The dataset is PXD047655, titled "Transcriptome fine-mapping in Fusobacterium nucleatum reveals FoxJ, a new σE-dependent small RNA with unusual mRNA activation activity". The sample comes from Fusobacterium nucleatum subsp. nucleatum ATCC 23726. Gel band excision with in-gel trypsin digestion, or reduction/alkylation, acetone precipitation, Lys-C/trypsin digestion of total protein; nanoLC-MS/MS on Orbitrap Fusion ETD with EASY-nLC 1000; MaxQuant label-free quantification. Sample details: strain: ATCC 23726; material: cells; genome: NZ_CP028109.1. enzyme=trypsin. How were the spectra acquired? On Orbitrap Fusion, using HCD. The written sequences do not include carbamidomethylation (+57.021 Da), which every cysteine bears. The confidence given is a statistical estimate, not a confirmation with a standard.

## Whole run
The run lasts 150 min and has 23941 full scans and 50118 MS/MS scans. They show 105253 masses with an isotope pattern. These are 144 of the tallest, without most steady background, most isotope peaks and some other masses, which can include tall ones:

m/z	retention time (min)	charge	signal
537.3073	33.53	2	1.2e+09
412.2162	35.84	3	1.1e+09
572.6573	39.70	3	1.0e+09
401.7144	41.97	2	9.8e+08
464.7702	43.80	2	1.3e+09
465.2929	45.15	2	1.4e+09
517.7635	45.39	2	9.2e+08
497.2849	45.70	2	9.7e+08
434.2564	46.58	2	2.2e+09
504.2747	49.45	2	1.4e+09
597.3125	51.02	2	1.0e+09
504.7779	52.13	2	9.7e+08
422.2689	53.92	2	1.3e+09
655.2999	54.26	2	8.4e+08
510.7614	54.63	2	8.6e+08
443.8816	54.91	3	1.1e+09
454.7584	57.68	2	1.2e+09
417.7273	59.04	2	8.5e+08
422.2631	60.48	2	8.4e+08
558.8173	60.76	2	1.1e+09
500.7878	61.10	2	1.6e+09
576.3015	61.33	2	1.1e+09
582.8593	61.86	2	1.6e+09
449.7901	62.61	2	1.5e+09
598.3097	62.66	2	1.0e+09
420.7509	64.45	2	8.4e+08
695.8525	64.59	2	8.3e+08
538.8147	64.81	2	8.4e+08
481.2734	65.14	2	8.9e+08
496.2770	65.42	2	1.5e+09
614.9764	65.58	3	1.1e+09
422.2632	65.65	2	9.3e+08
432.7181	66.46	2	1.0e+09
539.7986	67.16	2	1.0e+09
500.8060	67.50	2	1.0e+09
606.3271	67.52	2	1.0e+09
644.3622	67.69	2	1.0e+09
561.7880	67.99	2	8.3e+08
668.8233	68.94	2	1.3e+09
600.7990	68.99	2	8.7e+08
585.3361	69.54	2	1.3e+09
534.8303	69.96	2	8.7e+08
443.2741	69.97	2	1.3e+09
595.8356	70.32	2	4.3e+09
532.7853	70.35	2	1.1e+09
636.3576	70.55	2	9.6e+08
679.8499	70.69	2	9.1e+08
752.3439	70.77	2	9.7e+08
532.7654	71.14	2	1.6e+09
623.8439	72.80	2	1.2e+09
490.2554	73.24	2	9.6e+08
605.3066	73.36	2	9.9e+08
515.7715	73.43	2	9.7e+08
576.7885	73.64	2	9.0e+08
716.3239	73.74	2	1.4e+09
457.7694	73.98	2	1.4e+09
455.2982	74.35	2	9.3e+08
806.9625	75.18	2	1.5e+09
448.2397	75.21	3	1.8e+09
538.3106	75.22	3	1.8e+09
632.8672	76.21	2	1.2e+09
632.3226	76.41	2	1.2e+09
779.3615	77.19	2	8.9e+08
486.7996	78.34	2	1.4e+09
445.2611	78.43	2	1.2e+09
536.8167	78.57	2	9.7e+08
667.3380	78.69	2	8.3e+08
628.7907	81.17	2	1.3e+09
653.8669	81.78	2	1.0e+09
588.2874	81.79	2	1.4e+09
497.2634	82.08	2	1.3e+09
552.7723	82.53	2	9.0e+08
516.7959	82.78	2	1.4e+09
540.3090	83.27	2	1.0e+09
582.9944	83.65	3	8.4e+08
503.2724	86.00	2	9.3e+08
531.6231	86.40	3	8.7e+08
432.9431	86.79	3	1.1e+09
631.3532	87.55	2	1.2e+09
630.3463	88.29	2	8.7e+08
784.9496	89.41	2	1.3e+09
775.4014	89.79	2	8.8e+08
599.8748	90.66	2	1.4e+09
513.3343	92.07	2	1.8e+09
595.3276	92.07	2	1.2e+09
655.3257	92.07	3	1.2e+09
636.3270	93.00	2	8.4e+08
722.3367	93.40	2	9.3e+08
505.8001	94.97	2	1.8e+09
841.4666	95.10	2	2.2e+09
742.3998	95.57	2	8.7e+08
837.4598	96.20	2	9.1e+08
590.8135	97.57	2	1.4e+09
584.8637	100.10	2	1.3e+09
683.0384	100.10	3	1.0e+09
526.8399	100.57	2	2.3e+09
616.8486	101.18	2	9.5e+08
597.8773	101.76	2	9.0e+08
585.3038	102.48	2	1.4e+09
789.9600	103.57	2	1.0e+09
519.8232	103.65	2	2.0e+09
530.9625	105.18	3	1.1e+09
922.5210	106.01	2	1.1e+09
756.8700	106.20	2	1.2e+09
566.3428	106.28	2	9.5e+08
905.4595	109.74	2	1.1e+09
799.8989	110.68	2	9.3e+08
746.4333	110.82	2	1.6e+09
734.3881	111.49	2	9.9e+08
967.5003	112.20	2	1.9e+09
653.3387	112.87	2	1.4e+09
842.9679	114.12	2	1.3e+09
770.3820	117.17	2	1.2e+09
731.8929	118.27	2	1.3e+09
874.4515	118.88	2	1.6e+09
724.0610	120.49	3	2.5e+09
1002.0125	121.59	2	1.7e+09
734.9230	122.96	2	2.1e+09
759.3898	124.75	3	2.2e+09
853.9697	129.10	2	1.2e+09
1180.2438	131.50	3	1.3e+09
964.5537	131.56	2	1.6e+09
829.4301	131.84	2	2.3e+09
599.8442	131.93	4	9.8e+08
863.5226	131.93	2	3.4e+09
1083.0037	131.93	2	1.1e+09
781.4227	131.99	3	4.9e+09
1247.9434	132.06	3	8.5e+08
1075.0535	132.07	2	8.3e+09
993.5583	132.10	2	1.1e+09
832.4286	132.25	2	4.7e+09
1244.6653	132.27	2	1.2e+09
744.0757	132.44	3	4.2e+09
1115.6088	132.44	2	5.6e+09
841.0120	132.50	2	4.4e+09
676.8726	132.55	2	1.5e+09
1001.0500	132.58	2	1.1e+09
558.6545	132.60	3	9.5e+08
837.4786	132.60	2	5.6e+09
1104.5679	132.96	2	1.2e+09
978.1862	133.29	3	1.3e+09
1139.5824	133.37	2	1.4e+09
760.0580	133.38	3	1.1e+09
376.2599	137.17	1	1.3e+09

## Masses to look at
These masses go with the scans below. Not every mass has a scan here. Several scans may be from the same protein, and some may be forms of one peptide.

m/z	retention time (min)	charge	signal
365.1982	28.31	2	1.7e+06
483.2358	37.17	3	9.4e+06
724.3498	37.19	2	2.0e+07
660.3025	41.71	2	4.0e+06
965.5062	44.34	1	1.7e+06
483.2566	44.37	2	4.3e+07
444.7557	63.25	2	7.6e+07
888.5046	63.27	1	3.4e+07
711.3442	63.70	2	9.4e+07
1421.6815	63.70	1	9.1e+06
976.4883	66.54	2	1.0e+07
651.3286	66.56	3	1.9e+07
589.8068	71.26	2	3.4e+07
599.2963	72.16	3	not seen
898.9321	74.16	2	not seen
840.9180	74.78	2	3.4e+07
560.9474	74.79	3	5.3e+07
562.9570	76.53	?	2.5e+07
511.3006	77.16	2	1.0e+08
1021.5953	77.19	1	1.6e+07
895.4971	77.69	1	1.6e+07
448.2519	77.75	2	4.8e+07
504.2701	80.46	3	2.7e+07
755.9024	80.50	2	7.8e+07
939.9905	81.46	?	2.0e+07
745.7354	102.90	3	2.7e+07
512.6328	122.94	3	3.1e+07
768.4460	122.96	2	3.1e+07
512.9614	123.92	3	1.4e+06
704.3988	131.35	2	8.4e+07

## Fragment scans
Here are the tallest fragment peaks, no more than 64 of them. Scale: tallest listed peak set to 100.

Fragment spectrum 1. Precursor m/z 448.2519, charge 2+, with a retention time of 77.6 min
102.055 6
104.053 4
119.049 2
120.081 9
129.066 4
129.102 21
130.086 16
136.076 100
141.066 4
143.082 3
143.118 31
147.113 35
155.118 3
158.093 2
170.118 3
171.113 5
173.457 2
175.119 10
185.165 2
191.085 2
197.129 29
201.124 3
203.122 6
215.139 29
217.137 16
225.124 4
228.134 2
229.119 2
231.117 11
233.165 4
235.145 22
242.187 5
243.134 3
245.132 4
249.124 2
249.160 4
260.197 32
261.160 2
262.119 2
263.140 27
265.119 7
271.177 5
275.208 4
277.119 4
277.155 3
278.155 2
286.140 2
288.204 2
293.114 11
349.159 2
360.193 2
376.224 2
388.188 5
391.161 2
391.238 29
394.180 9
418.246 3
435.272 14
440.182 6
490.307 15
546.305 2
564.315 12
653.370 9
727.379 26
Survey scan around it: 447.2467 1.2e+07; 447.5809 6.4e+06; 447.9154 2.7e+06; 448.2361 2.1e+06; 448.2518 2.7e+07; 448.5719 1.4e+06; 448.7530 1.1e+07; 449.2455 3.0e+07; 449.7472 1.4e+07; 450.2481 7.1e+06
Best candidate: ELYVMLK
Est. probability: 0.85
Competing matches: another sequence or form (0.15)
Protein: ParB/Sulfiredoxin domain-containing protein (HMPREF0397_1791, D5RF06)
Fragment annotation:
y1	147.113
y2	260.197
y3	391.238
y4	490.307
y5	653.370
b2	243.134
y1-H2O	129.102
y1-NH3	130.086
y2-H2O	242.187
b2-H2O	225.124
b3-H2O	388.188
a1	102.055
a2	215.139
internal-VM-CO	203.122
internal-ML-CO	217.137
internal-VM	231.117
internal-YV-CO	235.145
internal-ML	245.132
internal-LY-CO	249.160
internal-YV	263.140
internal-LY	277.155
internal-LYV	376.224
internal-YVM	394.180
Imm-M	104.053
Imm-Y	136.076

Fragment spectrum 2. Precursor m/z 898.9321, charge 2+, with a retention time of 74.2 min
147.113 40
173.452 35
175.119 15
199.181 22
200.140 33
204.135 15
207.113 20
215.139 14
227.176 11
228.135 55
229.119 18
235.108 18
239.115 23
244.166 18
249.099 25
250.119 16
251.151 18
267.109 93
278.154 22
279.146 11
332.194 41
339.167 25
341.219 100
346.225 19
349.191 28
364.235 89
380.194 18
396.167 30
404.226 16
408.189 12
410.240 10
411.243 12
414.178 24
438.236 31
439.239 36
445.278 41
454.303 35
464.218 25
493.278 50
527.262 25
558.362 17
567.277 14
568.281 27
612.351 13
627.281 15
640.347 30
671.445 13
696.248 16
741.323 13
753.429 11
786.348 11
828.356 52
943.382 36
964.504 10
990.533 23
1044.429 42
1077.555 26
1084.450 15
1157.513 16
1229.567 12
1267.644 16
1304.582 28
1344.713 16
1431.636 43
Best candidate: IIHEFITN(+0.98)SNYDAMK
Est. probability: 0.99
Competing matches: none found
Protein: ParB/Sulfiredoxin domain-containing protein (HMPREF0397_1791, D5RF06)
Fragment annotation:
y1	147.113
y2	278.154
y3	349.191
y4	464.218
y5	627.281
y6	741.323
y7	828.356
y8	943.382
y9	1044.429
y10	1157.513
y11	1304.582
b2	227.176
b3	364.235
b4	493.278
b5	640.347
b6	753.429
b3-H2O	346.225
b12-NH3	1431.636
a2	199.181
a5	612.351
internal-IHE	380.194
internal-HEF-H2O	396.167
internal-HEF	414.178
internal-IHEF	527.262

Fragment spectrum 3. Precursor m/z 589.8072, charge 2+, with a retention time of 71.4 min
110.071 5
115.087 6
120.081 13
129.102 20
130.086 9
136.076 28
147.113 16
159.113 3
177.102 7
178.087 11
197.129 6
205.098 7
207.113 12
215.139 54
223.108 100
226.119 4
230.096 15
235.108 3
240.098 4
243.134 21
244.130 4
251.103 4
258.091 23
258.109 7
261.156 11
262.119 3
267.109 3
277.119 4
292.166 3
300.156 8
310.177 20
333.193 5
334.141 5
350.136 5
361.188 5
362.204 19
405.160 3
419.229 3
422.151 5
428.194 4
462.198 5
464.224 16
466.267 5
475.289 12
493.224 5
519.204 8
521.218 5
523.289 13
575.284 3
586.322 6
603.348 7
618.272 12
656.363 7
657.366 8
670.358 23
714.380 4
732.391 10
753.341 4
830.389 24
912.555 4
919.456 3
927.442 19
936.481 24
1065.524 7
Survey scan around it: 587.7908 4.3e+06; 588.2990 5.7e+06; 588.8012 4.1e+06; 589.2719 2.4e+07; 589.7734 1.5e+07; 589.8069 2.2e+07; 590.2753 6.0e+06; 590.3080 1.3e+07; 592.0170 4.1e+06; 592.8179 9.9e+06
Best candidate: LEGFEQLTNK
Est. probability: 0.99
Competing matches: none found
Protein: ParB/Sulfiredoxin domain-containing protein (HMPREF0397_1791, D5RF06)
Fragment annotation:
y1	147.113
y2	261.156
y3	362.204
y4	475.289
y5	603.348
y6	732.391
y8	936.481
y9	1065.524
b2	243.134
b3	300.156
y1-H2O	129.102
y1-NH3	130.086
y2-NH3	244.130
y5-NH3	586.322
y6-H2O	714.380
y8-NH3	919.456
a2	215.139
internal-EGF	334.141
internal-GFEQ	462.198
Imm-F	120.081
Likely co-fragmented peptide: SYPCFGGVYK, 2+, precursor 589.27. Ions: b2 251.103, y2 310.177, y4 466.267, y5 523.289, y6 670.358, y7 830.389, y8 927.442

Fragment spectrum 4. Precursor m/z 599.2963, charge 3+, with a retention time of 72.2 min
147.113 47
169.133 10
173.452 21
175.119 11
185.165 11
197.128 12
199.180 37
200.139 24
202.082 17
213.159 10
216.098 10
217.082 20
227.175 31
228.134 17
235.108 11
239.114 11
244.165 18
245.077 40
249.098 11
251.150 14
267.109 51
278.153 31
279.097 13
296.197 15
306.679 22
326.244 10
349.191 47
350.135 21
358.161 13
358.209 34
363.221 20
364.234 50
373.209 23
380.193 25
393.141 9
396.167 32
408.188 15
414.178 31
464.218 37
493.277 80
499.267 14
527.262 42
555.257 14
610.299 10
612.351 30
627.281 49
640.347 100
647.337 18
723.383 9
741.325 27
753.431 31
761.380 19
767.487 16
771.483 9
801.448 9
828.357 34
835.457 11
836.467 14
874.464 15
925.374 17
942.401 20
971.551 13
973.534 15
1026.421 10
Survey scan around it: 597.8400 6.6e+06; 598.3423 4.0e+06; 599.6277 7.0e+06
Relative to scan 2, this peptide measures about 0.98 Da lighter. Shared peaks include that scan's b6, y1, y2, y3, y4, y5, y6 and y7. Moved by the same mass: scan 2's y8 to 942.401.
Best candidate: IIHEFITNSNYDAMK
Est. probability: 0.99
Competing matches: none found
Protein: ParB/Sulfiredoxin domain-containing protein (HMPREF0397_1791, D5RF06)
Fragment annotation:
y1	147.113
y2	278.153
y3	349.191
y4	464.218
y5	627.281
y6	741.325
y7	828.357
y8	942.401
b2	227.175
b3	364.234
b4	493.277
b5	640.347
b6	753.431
y8-NH3	925.374
y9-NH3	1026.421
b7-H2O	836.467
a2	199.180
a5	612.351
internal-NS	202.082
internal-TN	216.098
internal-HE-CO	239.114
internal-HE-H2O	249.098
internal-IH	251.150
internal-HE	267.109
internal-YD	279.097
internal-YDA	350.135
internal-IHE	380.193
internal-NYD	393.141
internal-HEF-H2O	396.167
internal-HEF	414.178
internal-IHEF	527.262

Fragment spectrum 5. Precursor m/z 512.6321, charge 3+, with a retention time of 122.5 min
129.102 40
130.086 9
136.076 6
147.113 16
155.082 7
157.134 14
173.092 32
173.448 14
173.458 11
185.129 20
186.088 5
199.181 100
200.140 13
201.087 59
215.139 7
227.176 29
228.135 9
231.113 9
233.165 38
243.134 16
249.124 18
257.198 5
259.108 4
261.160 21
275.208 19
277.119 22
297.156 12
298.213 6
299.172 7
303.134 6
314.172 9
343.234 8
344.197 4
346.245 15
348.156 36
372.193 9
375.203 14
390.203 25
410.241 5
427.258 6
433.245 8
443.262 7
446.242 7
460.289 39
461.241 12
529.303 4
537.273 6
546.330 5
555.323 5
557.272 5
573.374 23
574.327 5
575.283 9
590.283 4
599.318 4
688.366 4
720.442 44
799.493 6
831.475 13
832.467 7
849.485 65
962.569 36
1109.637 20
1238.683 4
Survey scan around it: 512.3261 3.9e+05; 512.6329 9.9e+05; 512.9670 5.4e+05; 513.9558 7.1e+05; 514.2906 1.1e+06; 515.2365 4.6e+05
Best candidate: LLAEFLEFINAKK
Est. probability: 0.99
Competing matches: none found
Protein: ParB/Sulfiredoxin domain-containing protein (HMPREF0397_1791, D5RF06)
Fragment annotation:
y1	147.113
y2	275.208
y3	346.245
y4	460.289
y5	573.374
y6	720.442
y7	849.485
y8	962.569
y9	1109.637
y9 2+	555.323
y10	1238.683
b2	227.176
b3	298.213
b4	427.258
b5	574.327
y1-H2O	129.102
y1-NH3	130.086
y2-H2O	257.198
y4-NH3	443.262
y7-H2O	831.475
a2	199.181
a5	546.330
internal-LA-CO	157.134
internal-AE-CO	173.092
internal-LA	185.129
internal-NA	186.088
internal-AK	200.140
internal-AE	201.087
internal-LE-CO	215.139
internal-IN	228.135
internal-FL-CO	233.165
internal-LE	243.134
internal-EF-CO	249.124
internal-EF-H2O	259.108
internal-FL	261.160
internal-EF	277.119
internal-INA	299.172
internal-LAE	314.172
internal-AEF	348.156
internal-EFL-H2O	372.193
internal-FIN	375.203
internal-EFL	390.203
internal-FINA	446.242
internal-LAEF	461.241
internal-FLEF	537.273

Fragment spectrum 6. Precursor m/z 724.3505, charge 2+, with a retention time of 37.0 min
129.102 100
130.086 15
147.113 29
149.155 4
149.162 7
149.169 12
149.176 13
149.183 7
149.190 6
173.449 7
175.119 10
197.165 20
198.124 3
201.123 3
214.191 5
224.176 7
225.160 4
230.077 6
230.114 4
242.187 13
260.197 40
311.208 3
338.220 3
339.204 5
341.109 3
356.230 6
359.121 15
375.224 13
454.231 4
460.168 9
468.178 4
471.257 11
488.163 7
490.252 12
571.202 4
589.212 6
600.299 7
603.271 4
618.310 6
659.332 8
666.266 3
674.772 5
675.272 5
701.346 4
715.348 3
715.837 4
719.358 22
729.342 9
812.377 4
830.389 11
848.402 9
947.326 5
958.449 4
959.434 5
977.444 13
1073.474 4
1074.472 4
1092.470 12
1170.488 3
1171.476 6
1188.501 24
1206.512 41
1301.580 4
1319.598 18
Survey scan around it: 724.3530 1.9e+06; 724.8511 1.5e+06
Best candidate: KINDEETQDDLK
Est. probability: 0.99
Competing matches: none found
Protein: ParB/Sulfiredoxin domain-containing protein (HMPREF0397_1791, D5RF06)
Fragment annotation:
y1	147.113
y2	260.197
y3	375.224
y4	490.252
y5	618.310
y6	719.358
y7	848.402
y8	977.444
y9	1092.470
y10	1206.512
y11	1319.598
b2	242.187
b3	356.230
b4	471.257
b5	600.299
b6	729.342
b7	830.389
b8	958.449
b9	1073.474
b10	1188.501
b11	1301.580
y1-H2O	129.102
y1-NH3	130.086
y6-H2O	701.346
y8-H2O	959.434
b2-H2O	224.176
b2-NH3	225.160
b3-H2O	338.220
b3-NH3	339.204
b4-NH3	454.231
b7-H2O	812.377
b10-H2O	1170.488
b10-NH3	1171.476
a2	214.191
precursor-H2O 2+	715.348
precursor-NH3 2+	715.837
internal-ND	230.077
internal-TQ	230.114
internal-NDE-H2O	341.109
internal-NDE	359.121
internal-TQDD	460.168
internal-NDEE	488.163
b9 isotope	1074.472

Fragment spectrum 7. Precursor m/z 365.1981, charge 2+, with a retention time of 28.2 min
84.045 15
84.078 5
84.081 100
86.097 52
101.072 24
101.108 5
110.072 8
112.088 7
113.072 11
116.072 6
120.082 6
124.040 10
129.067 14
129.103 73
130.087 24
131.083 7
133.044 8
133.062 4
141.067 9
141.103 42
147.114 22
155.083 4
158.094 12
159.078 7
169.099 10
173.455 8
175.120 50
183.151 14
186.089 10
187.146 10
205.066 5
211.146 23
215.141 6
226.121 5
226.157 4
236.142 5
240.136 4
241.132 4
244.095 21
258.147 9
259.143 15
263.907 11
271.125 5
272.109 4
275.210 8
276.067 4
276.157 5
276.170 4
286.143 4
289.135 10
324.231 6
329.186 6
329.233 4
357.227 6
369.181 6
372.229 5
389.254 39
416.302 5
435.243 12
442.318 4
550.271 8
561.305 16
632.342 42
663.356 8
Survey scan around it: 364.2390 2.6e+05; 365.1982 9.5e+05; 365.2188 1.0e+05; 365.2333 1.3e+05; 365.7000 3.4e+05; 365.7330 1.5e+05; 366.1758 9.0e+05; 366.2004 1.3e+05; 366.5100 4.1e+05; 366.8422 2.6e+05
Best candidate: PAGDLTR
Est. probability: 0.50
Competing matches: PAGDITR (0.50)
These differ only by I and L, which have the same mass.
Protein: ParB/Sulfiredoxin domain-containing protein (HMPREF0397_1791, D5RF06)
Fragment annotation for the leading candidate:
y1	175.120
y2	276.170
y3	389.254
y5	561.305
y6	632.342
b2	169.099
b3	226.121
y1-NH3	158.094
y2-NH3	259.143
y3-NH3	372.229
a2	141.103
internal-AGD	244.095
internal-GDL	286.143
Imm-L/I	86.097
Imm-R-NH3	112.088

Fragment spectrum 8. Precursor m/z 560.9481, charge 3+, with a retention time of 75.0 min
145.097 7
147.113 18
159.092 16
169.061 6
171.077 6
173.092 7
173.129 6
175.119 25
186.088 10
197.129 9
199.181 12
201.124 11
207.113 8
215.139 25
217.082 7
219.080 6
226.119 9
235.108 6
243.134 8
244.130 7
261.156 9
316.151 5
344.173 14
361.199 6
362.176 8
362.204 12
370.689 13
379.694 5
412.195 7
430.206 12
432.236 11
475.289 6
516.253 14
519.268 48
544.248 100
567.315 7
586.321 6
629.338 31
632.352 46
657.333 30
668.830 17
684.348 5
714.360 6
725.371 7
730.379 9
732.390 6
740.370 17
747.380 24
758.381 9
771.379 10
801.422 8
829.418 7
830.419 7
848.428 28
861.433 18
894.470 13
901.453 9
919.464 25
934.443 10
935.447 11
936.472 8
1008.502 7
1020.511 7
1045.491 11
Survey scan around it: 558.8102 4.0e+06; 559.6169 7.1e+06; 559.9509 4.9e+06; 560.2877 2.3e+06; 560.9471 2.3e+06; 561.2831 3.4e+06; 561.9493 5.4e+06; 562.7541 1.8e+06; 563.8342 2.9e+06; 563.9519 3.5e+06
Against scan 3, this peptide measures about 502.22 Da heavier. The peaks in common include that scan's y1, y2, y3, y4, y6 and y8.
Best candidate: VCDKLEGFEQLTNK
Est. probability: 0.90
Competing matches: none found
Protein: ParB/Sulfiredoxin domain-containing protein (HMPREF0397_1791, D5RF06)
Fragment annotation:
y1	147.113
y2	261.156
y3	362.204
y4	475.289
y6	732.390
y8	936.472
y2-NH3	244.130
y3-NH3 2+	173.092
y5-NH3	586.321
Likely co-fragmented peptide: RDASNLTATDISAWR, 3+, precursor 559.62. Ions: y1 175.119, y2 361.199, b4 430.206, y3 432.236, y4 519.268, b5 544.248, y5 632.352, b6 657.333, y6 747.380, b7 758.381, b8 829.418, y7 848.428, y8 919.464, y9 1020.511, b10 1045.491

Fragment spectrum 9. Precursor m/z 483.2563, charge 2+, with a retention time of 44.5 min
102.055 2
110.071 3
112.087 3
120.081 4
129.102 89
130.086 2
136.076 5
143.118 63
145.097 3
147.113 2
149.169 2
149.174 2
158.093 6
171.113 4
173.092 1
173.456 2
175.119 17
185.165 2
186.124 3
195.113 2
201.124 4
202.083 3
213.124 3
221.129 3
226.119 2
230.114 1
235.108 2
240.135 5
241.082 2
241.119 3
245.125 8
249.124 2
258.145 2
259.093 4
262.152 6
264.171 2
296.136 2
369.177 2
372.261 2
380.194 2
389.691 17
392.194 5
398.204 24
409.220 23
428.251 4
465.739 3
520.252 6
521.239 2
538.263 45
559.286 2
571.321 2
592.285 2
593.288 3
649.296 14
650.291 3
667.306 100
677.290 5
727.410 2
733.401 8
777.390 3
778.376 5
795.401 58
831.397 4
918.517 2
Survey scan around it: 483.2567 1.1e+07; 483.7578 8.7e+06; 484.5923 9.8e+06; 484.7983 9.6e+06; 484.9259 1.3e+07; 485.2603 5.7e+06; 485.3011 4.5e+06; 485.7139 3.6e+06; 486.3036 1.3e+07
Best candidate: GIKEEFSR
Est. probability: 0.99
Competing matches: none found
Protein: ParB/Sulfiredoxin domain-containing protein (HMPREF0397_1791, D5RF06)
Fragment annotation:
y1	175.119
y2	262.152
y3	409.220
y4	538.263
y5	667.306
y6	795.401
y6 2+	398.204
b2	171.113
b4	428.251
y1-NH3	158.093
y2-NH3	245.125
y3-NH3	392.194
y4-H2O	520.252
y4-NH3	521.239
y5-H2O	649.296
y6-H2O	777.390
y6-NH3	778.376
y6-NH3 2+	389.691
a2	143.118
internal-FS	235.108
internal-KE-H2O	240.135
internal-EE-H2O	241.082
internal-KE	258.145
internal-EE	259.093
Imm-E	102.055
Imm-R-NH3	112.087
Imm-F	120.081

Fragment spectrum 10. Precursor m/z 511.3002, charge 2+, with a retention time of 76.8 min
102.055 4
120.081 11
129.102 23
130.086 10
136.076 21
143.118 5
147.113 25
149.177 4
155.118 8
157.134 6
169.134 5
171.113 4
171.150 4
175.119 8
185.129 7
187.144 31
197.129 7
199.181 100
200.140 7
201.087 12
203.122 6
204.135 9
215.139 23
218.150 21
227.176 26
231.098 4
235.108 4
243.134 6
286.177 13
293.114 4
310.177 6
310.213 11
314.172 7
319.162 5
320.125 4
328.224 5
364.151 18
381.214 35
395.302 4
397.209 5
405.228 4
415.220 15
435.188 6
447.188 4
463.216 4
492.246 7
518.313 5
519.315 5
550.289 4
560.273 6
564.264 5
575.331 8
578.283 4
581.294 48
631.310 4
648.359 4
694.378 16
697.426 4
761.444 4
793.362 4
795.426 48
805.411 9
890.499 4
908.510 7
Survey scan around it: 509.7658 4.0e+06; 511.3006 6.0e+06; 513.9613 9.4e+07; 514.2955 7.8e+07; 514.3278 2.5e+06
Best candidate: LLTIAEYAK
Est. probability: 0.99
Competing matches: none found
Protein: ParB/Sulfiredoxin domain-containing protein (HMPREF0397_1791, D5RF06)
Fragment annotation:
y1	147.113
y2	218.150
y3	381.214
y5	581.294
y6	694.378
y7	795.426
y8	908.510
b2	227.176
b3	328.224
y1-H2O	129.102
y1-NH3	130.086
y2-H2O	200.140
y4-H2O	492.246
y5-NH3	564.264
y8-H2O	890.499
b3-H2O	310.213
a2	199.181
internal-IA-CO	157.134
internal-IA	185.129
internal-LT-CO	187.144
internal-LT-H2O	197.129
internal-AE	201.087
internal-LT	215.139
internal-YA	235.108
internal-TIA	286.177
internal-EY	293.114
internal-IAE	314.172
internal-AEY	364.151
internal-TIAE	415.220
internal-AEYA	435.188
Imm-E	102.055
Imm-Y	136.076

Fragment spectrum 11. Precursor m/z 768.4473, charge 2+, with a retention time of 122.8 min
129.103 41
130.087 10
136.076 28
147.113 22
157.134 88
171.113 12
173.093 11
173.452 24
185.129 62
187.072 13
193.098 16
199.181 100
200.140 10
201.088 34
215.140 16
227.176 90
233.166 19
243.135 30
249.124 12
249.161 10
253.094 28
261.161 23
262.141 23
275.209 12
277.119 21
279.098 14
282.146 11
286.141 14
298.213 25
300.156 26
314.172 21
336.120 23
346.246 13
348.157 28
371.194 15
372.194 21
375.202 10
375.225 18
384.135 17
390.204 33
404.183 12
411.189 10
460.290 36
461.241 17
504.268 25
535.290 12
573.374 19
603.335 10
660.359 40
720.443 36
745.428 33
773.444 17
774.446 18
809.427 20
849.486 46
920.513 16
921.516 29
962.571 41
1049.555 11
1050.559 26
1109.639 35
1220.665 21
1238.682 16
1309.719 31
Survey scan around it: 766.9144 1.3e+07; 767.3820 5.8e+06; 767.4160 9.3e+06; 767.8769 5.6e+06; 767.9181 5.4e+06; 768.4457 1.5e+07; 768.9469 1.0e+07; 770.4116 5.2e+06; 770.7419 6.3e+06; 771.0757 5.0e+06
Same neutral mass as scan 5, in a different charge state and at about the same time. The peaks in common include scan 5's y3, y4, y5, y6, y7, y8, y9 and y10.
Best candidate: LLAEFLEFINAKK
Est. probability: 0.99
Competing matches: none found
Protein: ParB/Sulfiredoxin domain-containing protein (HMPREF0397_1791, D5RF06)
Fragment annotation:
y1	147.113
y2	275.209
y3	346.246
y4	460.290
y5	573.374
y6	720.443
y7	849.486
y8	962.571
y9	1109.639
y10	1238.682
y11	1309.719
b2	227.176
b3	298.213
y1-H2O	129.103
y1-NH3	130.087
y10-H2O	1220.665
a2	199.181
internal-LAE	314.172
internal-AEF	348.157
internal-EFL-H2O	372.194
internal-FIN	375.202
internal-EFL	390.204
internal-LAEF	461.241

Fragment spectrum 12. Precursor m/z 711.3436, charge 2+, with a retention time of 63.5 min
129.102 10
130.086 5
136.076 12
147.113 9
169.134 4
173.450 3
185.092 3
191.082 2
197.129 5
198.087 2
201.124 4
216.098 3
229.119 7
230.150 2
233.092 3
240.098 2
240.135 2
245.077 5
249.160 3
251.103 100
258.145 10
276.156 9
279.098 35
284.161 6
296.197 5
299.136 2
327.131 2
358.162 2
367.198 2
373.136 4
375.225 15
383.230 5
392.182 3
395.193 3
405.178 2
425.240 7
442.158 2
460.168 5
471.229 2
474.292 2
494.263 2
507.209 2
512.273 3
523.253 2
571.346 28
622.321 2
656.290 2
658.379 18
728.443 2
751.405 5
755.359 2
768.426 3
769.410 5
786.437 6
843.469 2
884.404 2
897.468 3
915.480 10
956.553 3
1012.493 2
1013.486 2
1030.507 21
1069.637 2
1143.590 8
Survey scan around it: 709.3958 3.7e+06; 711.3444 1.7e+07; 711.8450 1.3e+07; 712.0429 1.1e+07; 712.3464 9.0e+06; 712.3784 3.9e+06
Best candidate: DYLDEQSPVVEK
Est. probability: 0.99
Competing matches: none found
Protein: ParB/Sulfiredoxin domain-containing protein (HMPREF0397_1791, D5RF06)
Fragment annotation:
y1	147.113
y2	276.156
y3	375.225
y4	474.292
y5	571.346
y6	658.379
y7	786.437
y8	915.480
y9	1030.507
y10	1143.590
b2	279.098
b3	392.182
b4	507.209
y1-H2O	129.102
y1-NH3	130.086
y2-H2O	258.145
y7-H2O	768.426
y7-NH3	769.410
y8-H2O	897.468
y9-H2O	1012.493
y9-NH3	1013.486
a2	251.103
internal-PV-CO	169.134
internal-SP	185.092
internal-PV	197.129
internal-LD-CO	201.124
internal-LD	229.119
internal-DE	245.077
internal-SPV	284.161
internal-PVV	296.197
internal-LDE	358.162
internal-DEQ	373.136
internal-SPVV	383.230
internal-PVVE	425.240
internal-DEQS	460.168
Imm-Y	136.076
Likely co-fragmented peptide: GGTTSTKPDGYLLDRPSQLK, 3+, precursor 712.04. Ions: b3 216.098, y6 728.443, y7 843.469, y8 956.553, y9 1069.637

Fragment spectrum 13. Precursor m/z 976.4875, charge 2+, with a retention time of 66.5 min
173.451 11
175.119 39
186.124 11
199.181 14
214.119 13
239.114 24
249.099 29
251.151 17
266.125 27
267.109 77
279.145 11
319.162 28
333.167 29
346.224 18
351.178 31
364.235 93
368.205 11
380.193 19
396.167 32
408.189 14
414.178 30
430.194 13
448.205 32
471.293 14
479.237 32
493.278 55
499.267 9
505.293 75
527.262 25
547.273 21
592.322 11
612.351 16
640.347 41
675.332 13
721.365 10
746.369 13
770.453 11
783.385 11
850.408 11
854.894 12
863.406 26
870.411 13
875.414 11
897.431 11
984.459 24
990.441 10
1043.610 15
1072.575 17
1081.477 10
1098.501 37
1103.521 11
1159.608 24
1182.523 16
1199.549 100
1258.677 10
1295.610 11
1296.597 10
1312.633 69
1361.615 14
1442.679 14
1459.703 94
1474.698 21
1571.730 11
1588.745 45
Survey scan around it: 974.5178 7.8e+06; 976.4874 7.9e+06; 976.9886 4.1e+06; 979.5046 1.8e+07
Relative to scan 4, this peptide measures about 156.09 Da heavier. Shared peaks include that scan's b3, b4 and b5. Moved by the same mass: that scan's y3 to 505.293 (y4 here), y5 to 783.385 (y6 here), y6 to 897.431 (y7 here), y7 to 984.459 (y8 here), y8 to 1098.501 (y9 here).
Best candidate: IIHEFITNSNYDAMKR
Est. probability: 0.99
Competing matches: none found
Protein: ParB/Sulfiredoxin domain-containing protein (HMPREF0397_1791, D5RF06)
Fragment annotation:
y1	175.119
y4	505.293
y6	783.385
y7	897.431
y8	984.459
y9	1098.501
y10	1199.549
y11	1312.633
y12	1459.703
y13	1588.745
y14 2+	863.406
b3	364.235
b4	493.278
b5	640.347
y9-NH3	1081.477
y10-NH3	1182.523
y11-NH3	1295.610
y12-NH3	1442.679
y13-NH3	1571.730
y14-NH3 2+	854.894
b3-H2O	346.224
a2	199.181
a5	612.351
internal-HE-CO	239.114
internal-HE-H2O	249.099
internal-IH	251.151
internal-HE	267.109
internal-IHE	380.193
internal-HEF-H2O	396.167
internal-HEF	414.178
internal-IHEF	527.262

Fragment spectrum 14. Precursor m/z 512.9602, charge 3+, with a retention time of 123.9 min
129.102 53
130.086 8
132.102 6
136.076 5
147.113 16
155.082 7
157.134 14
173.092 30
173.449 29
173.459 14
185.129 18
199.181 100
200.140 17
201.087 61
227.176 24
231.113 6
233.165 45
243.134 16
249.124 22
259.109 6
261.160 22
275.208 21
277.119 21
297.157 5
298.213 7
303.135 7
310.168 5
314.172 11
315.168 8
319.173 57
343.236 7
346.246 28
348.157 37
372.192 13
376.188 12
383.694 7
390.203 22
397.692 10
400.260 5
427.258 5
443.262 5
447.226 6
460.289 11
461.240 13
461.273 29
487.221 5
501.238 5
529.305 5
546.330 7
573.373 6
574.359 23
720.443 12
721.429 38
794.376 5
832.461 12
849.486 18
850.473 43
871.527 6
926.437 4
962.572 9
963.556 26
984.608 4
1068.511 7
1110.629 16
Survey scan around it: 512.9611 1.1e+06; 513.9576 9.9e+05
Against scan 11, this peptide measures about 0.98 Da heavier. Recurring here: scan 11's b2, b3, y1, y2 and y3. Moved by the same mass: scan 11's y4 to 461.273, y5 to 574.359, y6 to 721.429, y7 to 850.473, y8 to 963.556.
Best candidate: LLAEFLEFIN(+0.98)AKK
Est. probability: 0.95
Competing matches: none found
Protein: ParB/Sulfiredoxin domain-containing protein (HMPREF0397_1791, D5RF06)
Fragment annotation:
y1	147.113
y2	275.208
y3	346.246
y4	461.273
y5	574.359
y6	721.429
y7	850.473
y8	963.556
y9	1110.629
b2	227.176
b3	298.213
b4	427.258
y1-H2O	129.102
y1-NH3	130.086
y4-H2O	443.262
y7-H2O	832.461
a2	199.181
internal-LAE	314.172
internal-N(+0.98)AK	315.168
internal-AEF	348.157
internal-EFL-H2O	372.192
internal-FIN(+0.98)	376.188
internal-EFL	390.203
internal-FIN(+0.98)A	447.226
internal-LAEF	461.240

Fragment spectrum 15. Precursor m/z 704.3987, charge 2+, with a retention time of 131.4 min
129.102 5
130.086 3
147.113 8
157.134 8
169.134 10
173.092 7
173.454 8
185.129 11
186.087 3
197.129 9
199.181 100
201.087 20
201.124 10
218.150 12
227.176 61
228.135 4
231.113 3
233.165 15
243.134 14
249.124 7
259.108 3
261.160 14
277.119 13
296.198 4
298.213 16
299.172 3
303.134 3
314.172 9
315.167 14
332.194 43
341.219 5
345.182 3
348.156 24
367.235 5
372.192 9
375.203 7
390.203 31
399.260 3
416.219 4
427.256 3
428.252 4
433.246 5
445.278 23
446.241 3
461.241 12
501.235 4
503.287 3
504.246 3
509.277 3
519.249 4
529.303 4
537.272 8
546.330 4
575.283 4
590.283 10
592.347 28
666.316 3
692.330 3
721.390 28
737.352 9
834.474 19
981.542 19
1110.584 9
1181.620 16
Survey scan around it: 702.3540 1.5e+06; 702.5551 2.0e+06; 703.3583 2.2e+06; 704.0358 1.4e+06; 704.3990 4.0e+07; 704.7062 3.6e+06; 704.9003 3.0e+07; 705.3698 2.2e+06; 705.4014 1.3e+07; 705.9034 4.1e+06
Against scan 5, this peptide measures about 128.09 Da lighter. Shared peaks include scan 5's b2, b3, b4 and y1. Moved by the same mass: scan 5's y3 to 218.150 (y2 here), y4 to 332.194 (y3 here), y5 to 445.278 (y4 here), y6 to 592.347 (y5 here), y7 to 721.390 (y6 here).
Best candidate: LLAEFLEFINAK
Est. probability: 0.99
Competing matches: none found
Protein: ParB/Sulfiredoxin domain-containing protein (HMPREF0397_1791, D5RF06)
Fragment annotation:
y1	147.113
y2	218.150
y3	332.194
y4	445.278
y5	592.347
y6	721.390
y7	834.474
y8	981.542
y9	1110.584
y10	1181.620
b2	227.176
b3	298.213
b4	427.256
y1-H2O	129.102
y1-NH3	130.086
y2-NH3	201.124
y3-NH3	315.167
y4-NH3	428.252
a2	199.181
a4	399.260
internal-LA-CO	157.134
internal-AE-CO	173.092
internal-LA	185.129
internal-NA	186.087
internal-AE	201.087
internal-IN	228.135
internal-FL-CO	233.165
internal-LE	243.134
internal-EF-CO	249.124
internal-EF-H2O	259.108
internal-FL	261.160
internal-EF	277.119
internal-INA	299.172
internal-LAE	314.172
internal-AEF	348.156
internal-EFL-H2O	372.192
internal-FIN	375.203
internal-EFL	390.203
internal-FINA	446.241
internal-LAEF	461.241
internal-LEFI	503.287
internal-EFIN	504.246
internal-EFLE	519.249
internal-FLEF	537.272

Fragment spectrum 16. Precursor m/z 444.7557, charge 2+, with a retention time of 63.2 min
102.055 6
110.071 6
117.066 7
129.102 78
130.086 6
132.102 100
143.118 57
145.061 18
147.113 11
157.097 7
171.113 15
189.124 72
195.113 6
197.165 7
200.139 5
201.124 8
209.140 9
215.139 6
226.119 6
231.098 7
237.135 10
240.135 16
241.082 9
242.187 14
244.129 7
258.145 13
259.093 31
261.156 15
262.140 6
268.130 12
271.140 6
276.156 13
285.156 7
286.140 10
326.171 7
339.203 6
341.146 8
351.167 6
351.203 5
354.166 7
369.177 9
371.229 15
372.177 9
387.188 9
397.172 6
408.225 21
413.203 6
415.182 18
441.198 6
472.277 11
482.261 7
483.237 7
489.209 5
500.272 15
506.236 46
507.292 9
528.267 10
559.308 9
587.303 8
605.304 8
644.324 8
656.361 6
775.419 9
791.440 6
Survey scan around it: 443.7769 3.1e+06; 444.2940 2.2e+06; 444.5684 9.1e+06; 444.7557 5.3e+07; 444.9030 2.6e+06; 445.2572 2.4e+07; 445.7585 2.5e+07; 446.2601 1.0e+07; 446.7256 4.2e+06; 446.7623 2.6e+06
Best candidate: IKEEISGL
Est. probability: 0.98
Competing matches: none found
Protein: ParB/Sulfiredoxin domain-containing protein (HMPREF0397_1791, D5RF06)
Fragment annotation:
y1	132.102
y2	189.124
y3	276.156
y7	775.419
b2	242.187
b3	371.229
b4	500.272
y2-H2O	171.113
y3-H2O	258.145
b4-H2O	482.261
a4	472.277
internal-EEI-H2O	354.166
internal-KEE-H2O	369.177
internal-EEI	372.177
internal-KEE	387.188
Imm-E	102.055

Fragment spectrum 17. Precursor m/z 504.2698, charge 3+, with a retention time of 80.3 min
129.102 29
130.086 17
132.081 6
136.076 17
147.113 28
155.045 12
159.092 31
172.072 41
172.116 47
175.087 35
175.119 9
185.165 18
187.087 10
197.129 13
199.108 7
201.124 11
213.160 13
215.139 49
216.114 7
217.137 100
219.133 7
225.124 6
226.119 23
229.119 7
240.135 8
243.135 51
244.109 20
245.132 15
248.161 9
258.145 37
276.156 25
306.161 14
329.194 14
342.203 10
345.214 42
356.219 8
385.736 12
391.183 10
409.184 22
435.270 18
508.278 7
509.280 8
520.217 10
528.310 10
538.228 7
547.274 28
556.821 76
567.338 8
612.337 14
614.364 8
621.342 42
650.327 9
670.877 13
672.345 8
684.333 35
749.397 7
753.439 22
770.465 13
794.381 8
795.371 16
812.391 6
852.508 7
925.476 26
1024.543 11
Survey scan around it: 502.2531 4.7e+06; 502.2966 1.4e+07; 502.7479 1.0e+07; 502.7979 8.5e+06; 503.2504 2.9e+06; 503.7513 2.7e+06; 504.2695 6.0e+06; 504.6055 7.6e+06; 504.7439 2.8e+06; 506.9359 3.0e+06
Best candidate: MLELVLQHGVDEK
Est. probability: 0.99
Competing matches: none found
Protein: ParB/Sulfiredoxin domain-containing protein (HMPREF0397_1791, D5RF06)
Fragment annotation:
y1	147.113
y2	276.156
y3	391.183
y5	547.274
y6	684.333
y7	812.391
y8	925.476
y9	1024.543
b2	245.132
y1-H2O	129.102
y1-NH3	130.086
y2-H2O	258.145
y3-H2O 2+	187.087
y7-H2O	794.381
y7-NH3	795.371
a2	217.137
internal-ELV	342.203
internal-LEL	356.219
internal-HGVD	409.184

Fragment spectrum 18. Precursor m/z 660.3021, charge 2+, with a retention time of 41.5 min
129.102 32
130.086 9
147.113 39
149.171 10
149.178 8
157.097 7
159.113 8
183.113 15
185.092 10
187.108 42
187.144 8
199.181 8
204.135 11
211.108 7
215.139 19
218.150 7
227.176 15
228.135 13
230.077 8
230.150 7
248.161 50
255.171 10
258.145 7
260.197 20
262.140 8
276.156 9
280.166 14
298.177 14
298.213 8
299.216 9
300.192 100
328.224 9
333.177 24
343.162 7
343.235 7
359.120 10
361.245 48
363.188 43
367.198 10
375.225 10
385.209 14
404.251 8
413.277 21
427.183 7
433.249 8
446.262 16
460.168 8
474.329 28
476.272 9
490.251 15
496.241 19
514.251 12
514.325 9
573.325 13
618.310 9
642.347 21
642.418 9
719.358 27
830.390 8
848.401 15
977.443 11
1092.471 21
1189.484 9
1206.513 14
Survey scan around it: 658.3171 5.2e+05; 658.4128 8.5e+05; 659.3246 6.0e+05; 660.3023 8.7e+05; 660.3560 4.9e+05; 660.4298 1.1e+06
Relative to scan 6, the neutral mass is about 128.10 Da lighter. Recurring here: that scan's y3, y4, y5, y6, y7, y8, y9 and y10. Shifted by that mass: that scan's b3 to 228.135 (b2 here), b4 to 343.162 (b3 here).
Best candidate: INDEETQDDLK
Est. probability: 0.99
Competing matches: none found
Protein: ParB/Sulfiredoxin domain-containing protein (HMPREF0397_1791, D5RF06)
Fragment annotation:
y1	147.113
y2	260.197
y3	375.225
y4	490.251
y5	618.310
y6	719.358
y7	848.401
y8	977.443
y9	1092.471
y10	1206.513
b2	228.135
b3	343.162
y1-H2O	129.102
y1-NH3	130.086
y7-H2O	830.390
y10-NH3	1189.484
b2-NH3	211.108
internal-NDE	359.120
internal-TQDD	460.168

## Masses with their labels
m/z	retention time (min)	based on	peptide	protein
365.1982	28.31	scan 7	PAGDLTR (I or L uncertain)	ParB/Sulfiredoxin domain-containing protein (D5RF06)
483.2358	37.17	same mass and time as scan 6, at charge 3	KINDEETQDDLK	ParB/Sulfiredoxin domain-containing protein (D5RF06)
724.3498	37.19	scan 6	KINDEETQDDLK	ParB/Sulfiredoxin domain-containing protein (D5RF06)
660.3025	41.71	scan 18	INDEETQDDLK	ParB/Sulfiredoxin domain-containing protein (D5RF06)
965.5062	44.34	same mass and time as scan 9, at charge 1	GIKEEFSR	ParB/Sulfiredoxin domain-containing protein (D5RF06)
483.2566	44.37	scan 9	GIKEEFSR	ParB/Sulfiredoxin domain-containing protein (D5RF06)
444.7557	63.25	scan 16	IKEEISGL	ParB/Sulfiredoxin domain-containing protein (D5RF06)
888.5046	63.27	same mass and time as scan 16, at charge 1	IKEEISGL	ParB/Sulfiredoxin domain-containing protein (D5RF06)
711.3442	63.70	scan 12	DYLDEQSPVVEK	ParB/Sulfiredoxin domain-containing protein (D5RF06)
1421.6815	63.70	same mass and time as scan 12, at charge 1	DYLDEQSPVVEK	ParB/Sulfiredoxin domain-containing protein (D5RF06)
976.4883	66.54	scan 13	IIHEFITNSNYDAMKR	ParB/Sulfiredoxin domain-containing protein (D5RF06)
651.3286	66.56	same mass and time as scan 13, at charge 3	IIHEFITNSNYDAMKR	ParB/Sulfiredoxin domain-containing protein (D5RF06)
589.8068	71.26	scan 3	LEGFEQLTNK	ParB/Sulfiredoxin domain-containing protein (D5RF06)
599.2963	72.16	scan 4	IIHEFITNSNYDAMK	ParB/Sulfiredoxin domain-containing protein (D5RF06)
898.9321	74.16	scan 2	IIHEFITN(+0.98)SNYDAMK	ParB/Sulfiredoxin domain-containing protein (D5RF06)
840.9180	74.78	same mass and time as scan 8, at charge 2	VCDKLEGFEQLTNK	ParB/Sulfiredoxin domain-containing protein (D5RF06)
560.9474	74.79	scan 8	VCDKLEGFEQLTNK	ParB/Sulfiredoxin domain-containing protein (D5RF06)
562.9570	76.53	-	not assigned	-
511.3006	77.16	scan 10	LLTIAEYAK	ParB/Sulfiredoxin domain-containing protein (D5RF06)
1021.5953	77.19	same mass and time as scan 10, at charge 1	LLTIAEYAK	ParB/Sulfiredoxin domain-containing protein (D5RF06)
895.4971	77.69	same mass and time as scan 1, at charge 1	ELYVMLK	ParB/Sulfiredoxin domain-containing protein (D5RF06)
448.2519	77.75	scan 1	ELYVMLK	ParB/Sulfiredoxin domain-containing protein (D5RF06)
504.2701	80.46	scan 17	MLELVLQHGVDEK	ParB/Sulfiredoxin domain-containing protein (D5RF06)
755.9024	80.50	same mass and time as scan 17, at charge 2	MLELVLQHGVDEK	ParB/Sulfiredoxin domain-containing protein (D5RF06)
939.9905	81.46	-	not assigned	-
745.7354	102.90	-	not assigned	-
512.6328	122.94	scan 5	LLAEFLEFINAKK	ParB/Sulfiredoxin domain-containing protein (D5RF06)
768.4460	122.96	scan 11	LLAEFLEFINAKK	ParB/Sulfiredoxin domain-containing protein (D5RF06)
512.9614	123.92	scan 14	LLAEFLEFIN(+0.98)AKK	ParB/Sulfiredoxin domain-containing protein (D5RF06)
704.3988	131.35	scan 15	LLAEFLEFINAK	ParB/Sulfiredoxin domain-containing protein (D5RF06)

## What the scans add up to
- Scans 1, 2, 3, 4, 5, 6, 7, 8, 9, 10, 11, 12, 13, 14, 15, 16, 17 and 18: 15 peptides of ParB/Sulfiredoxin domain-containing protein (HMPREF0397_1791, D5RF06). These scans cover residues 77-92, 155-167, 188-196, 214-226, 242-260, 271-277, 294-319, 329-336 and 398-405 of its 405 residues.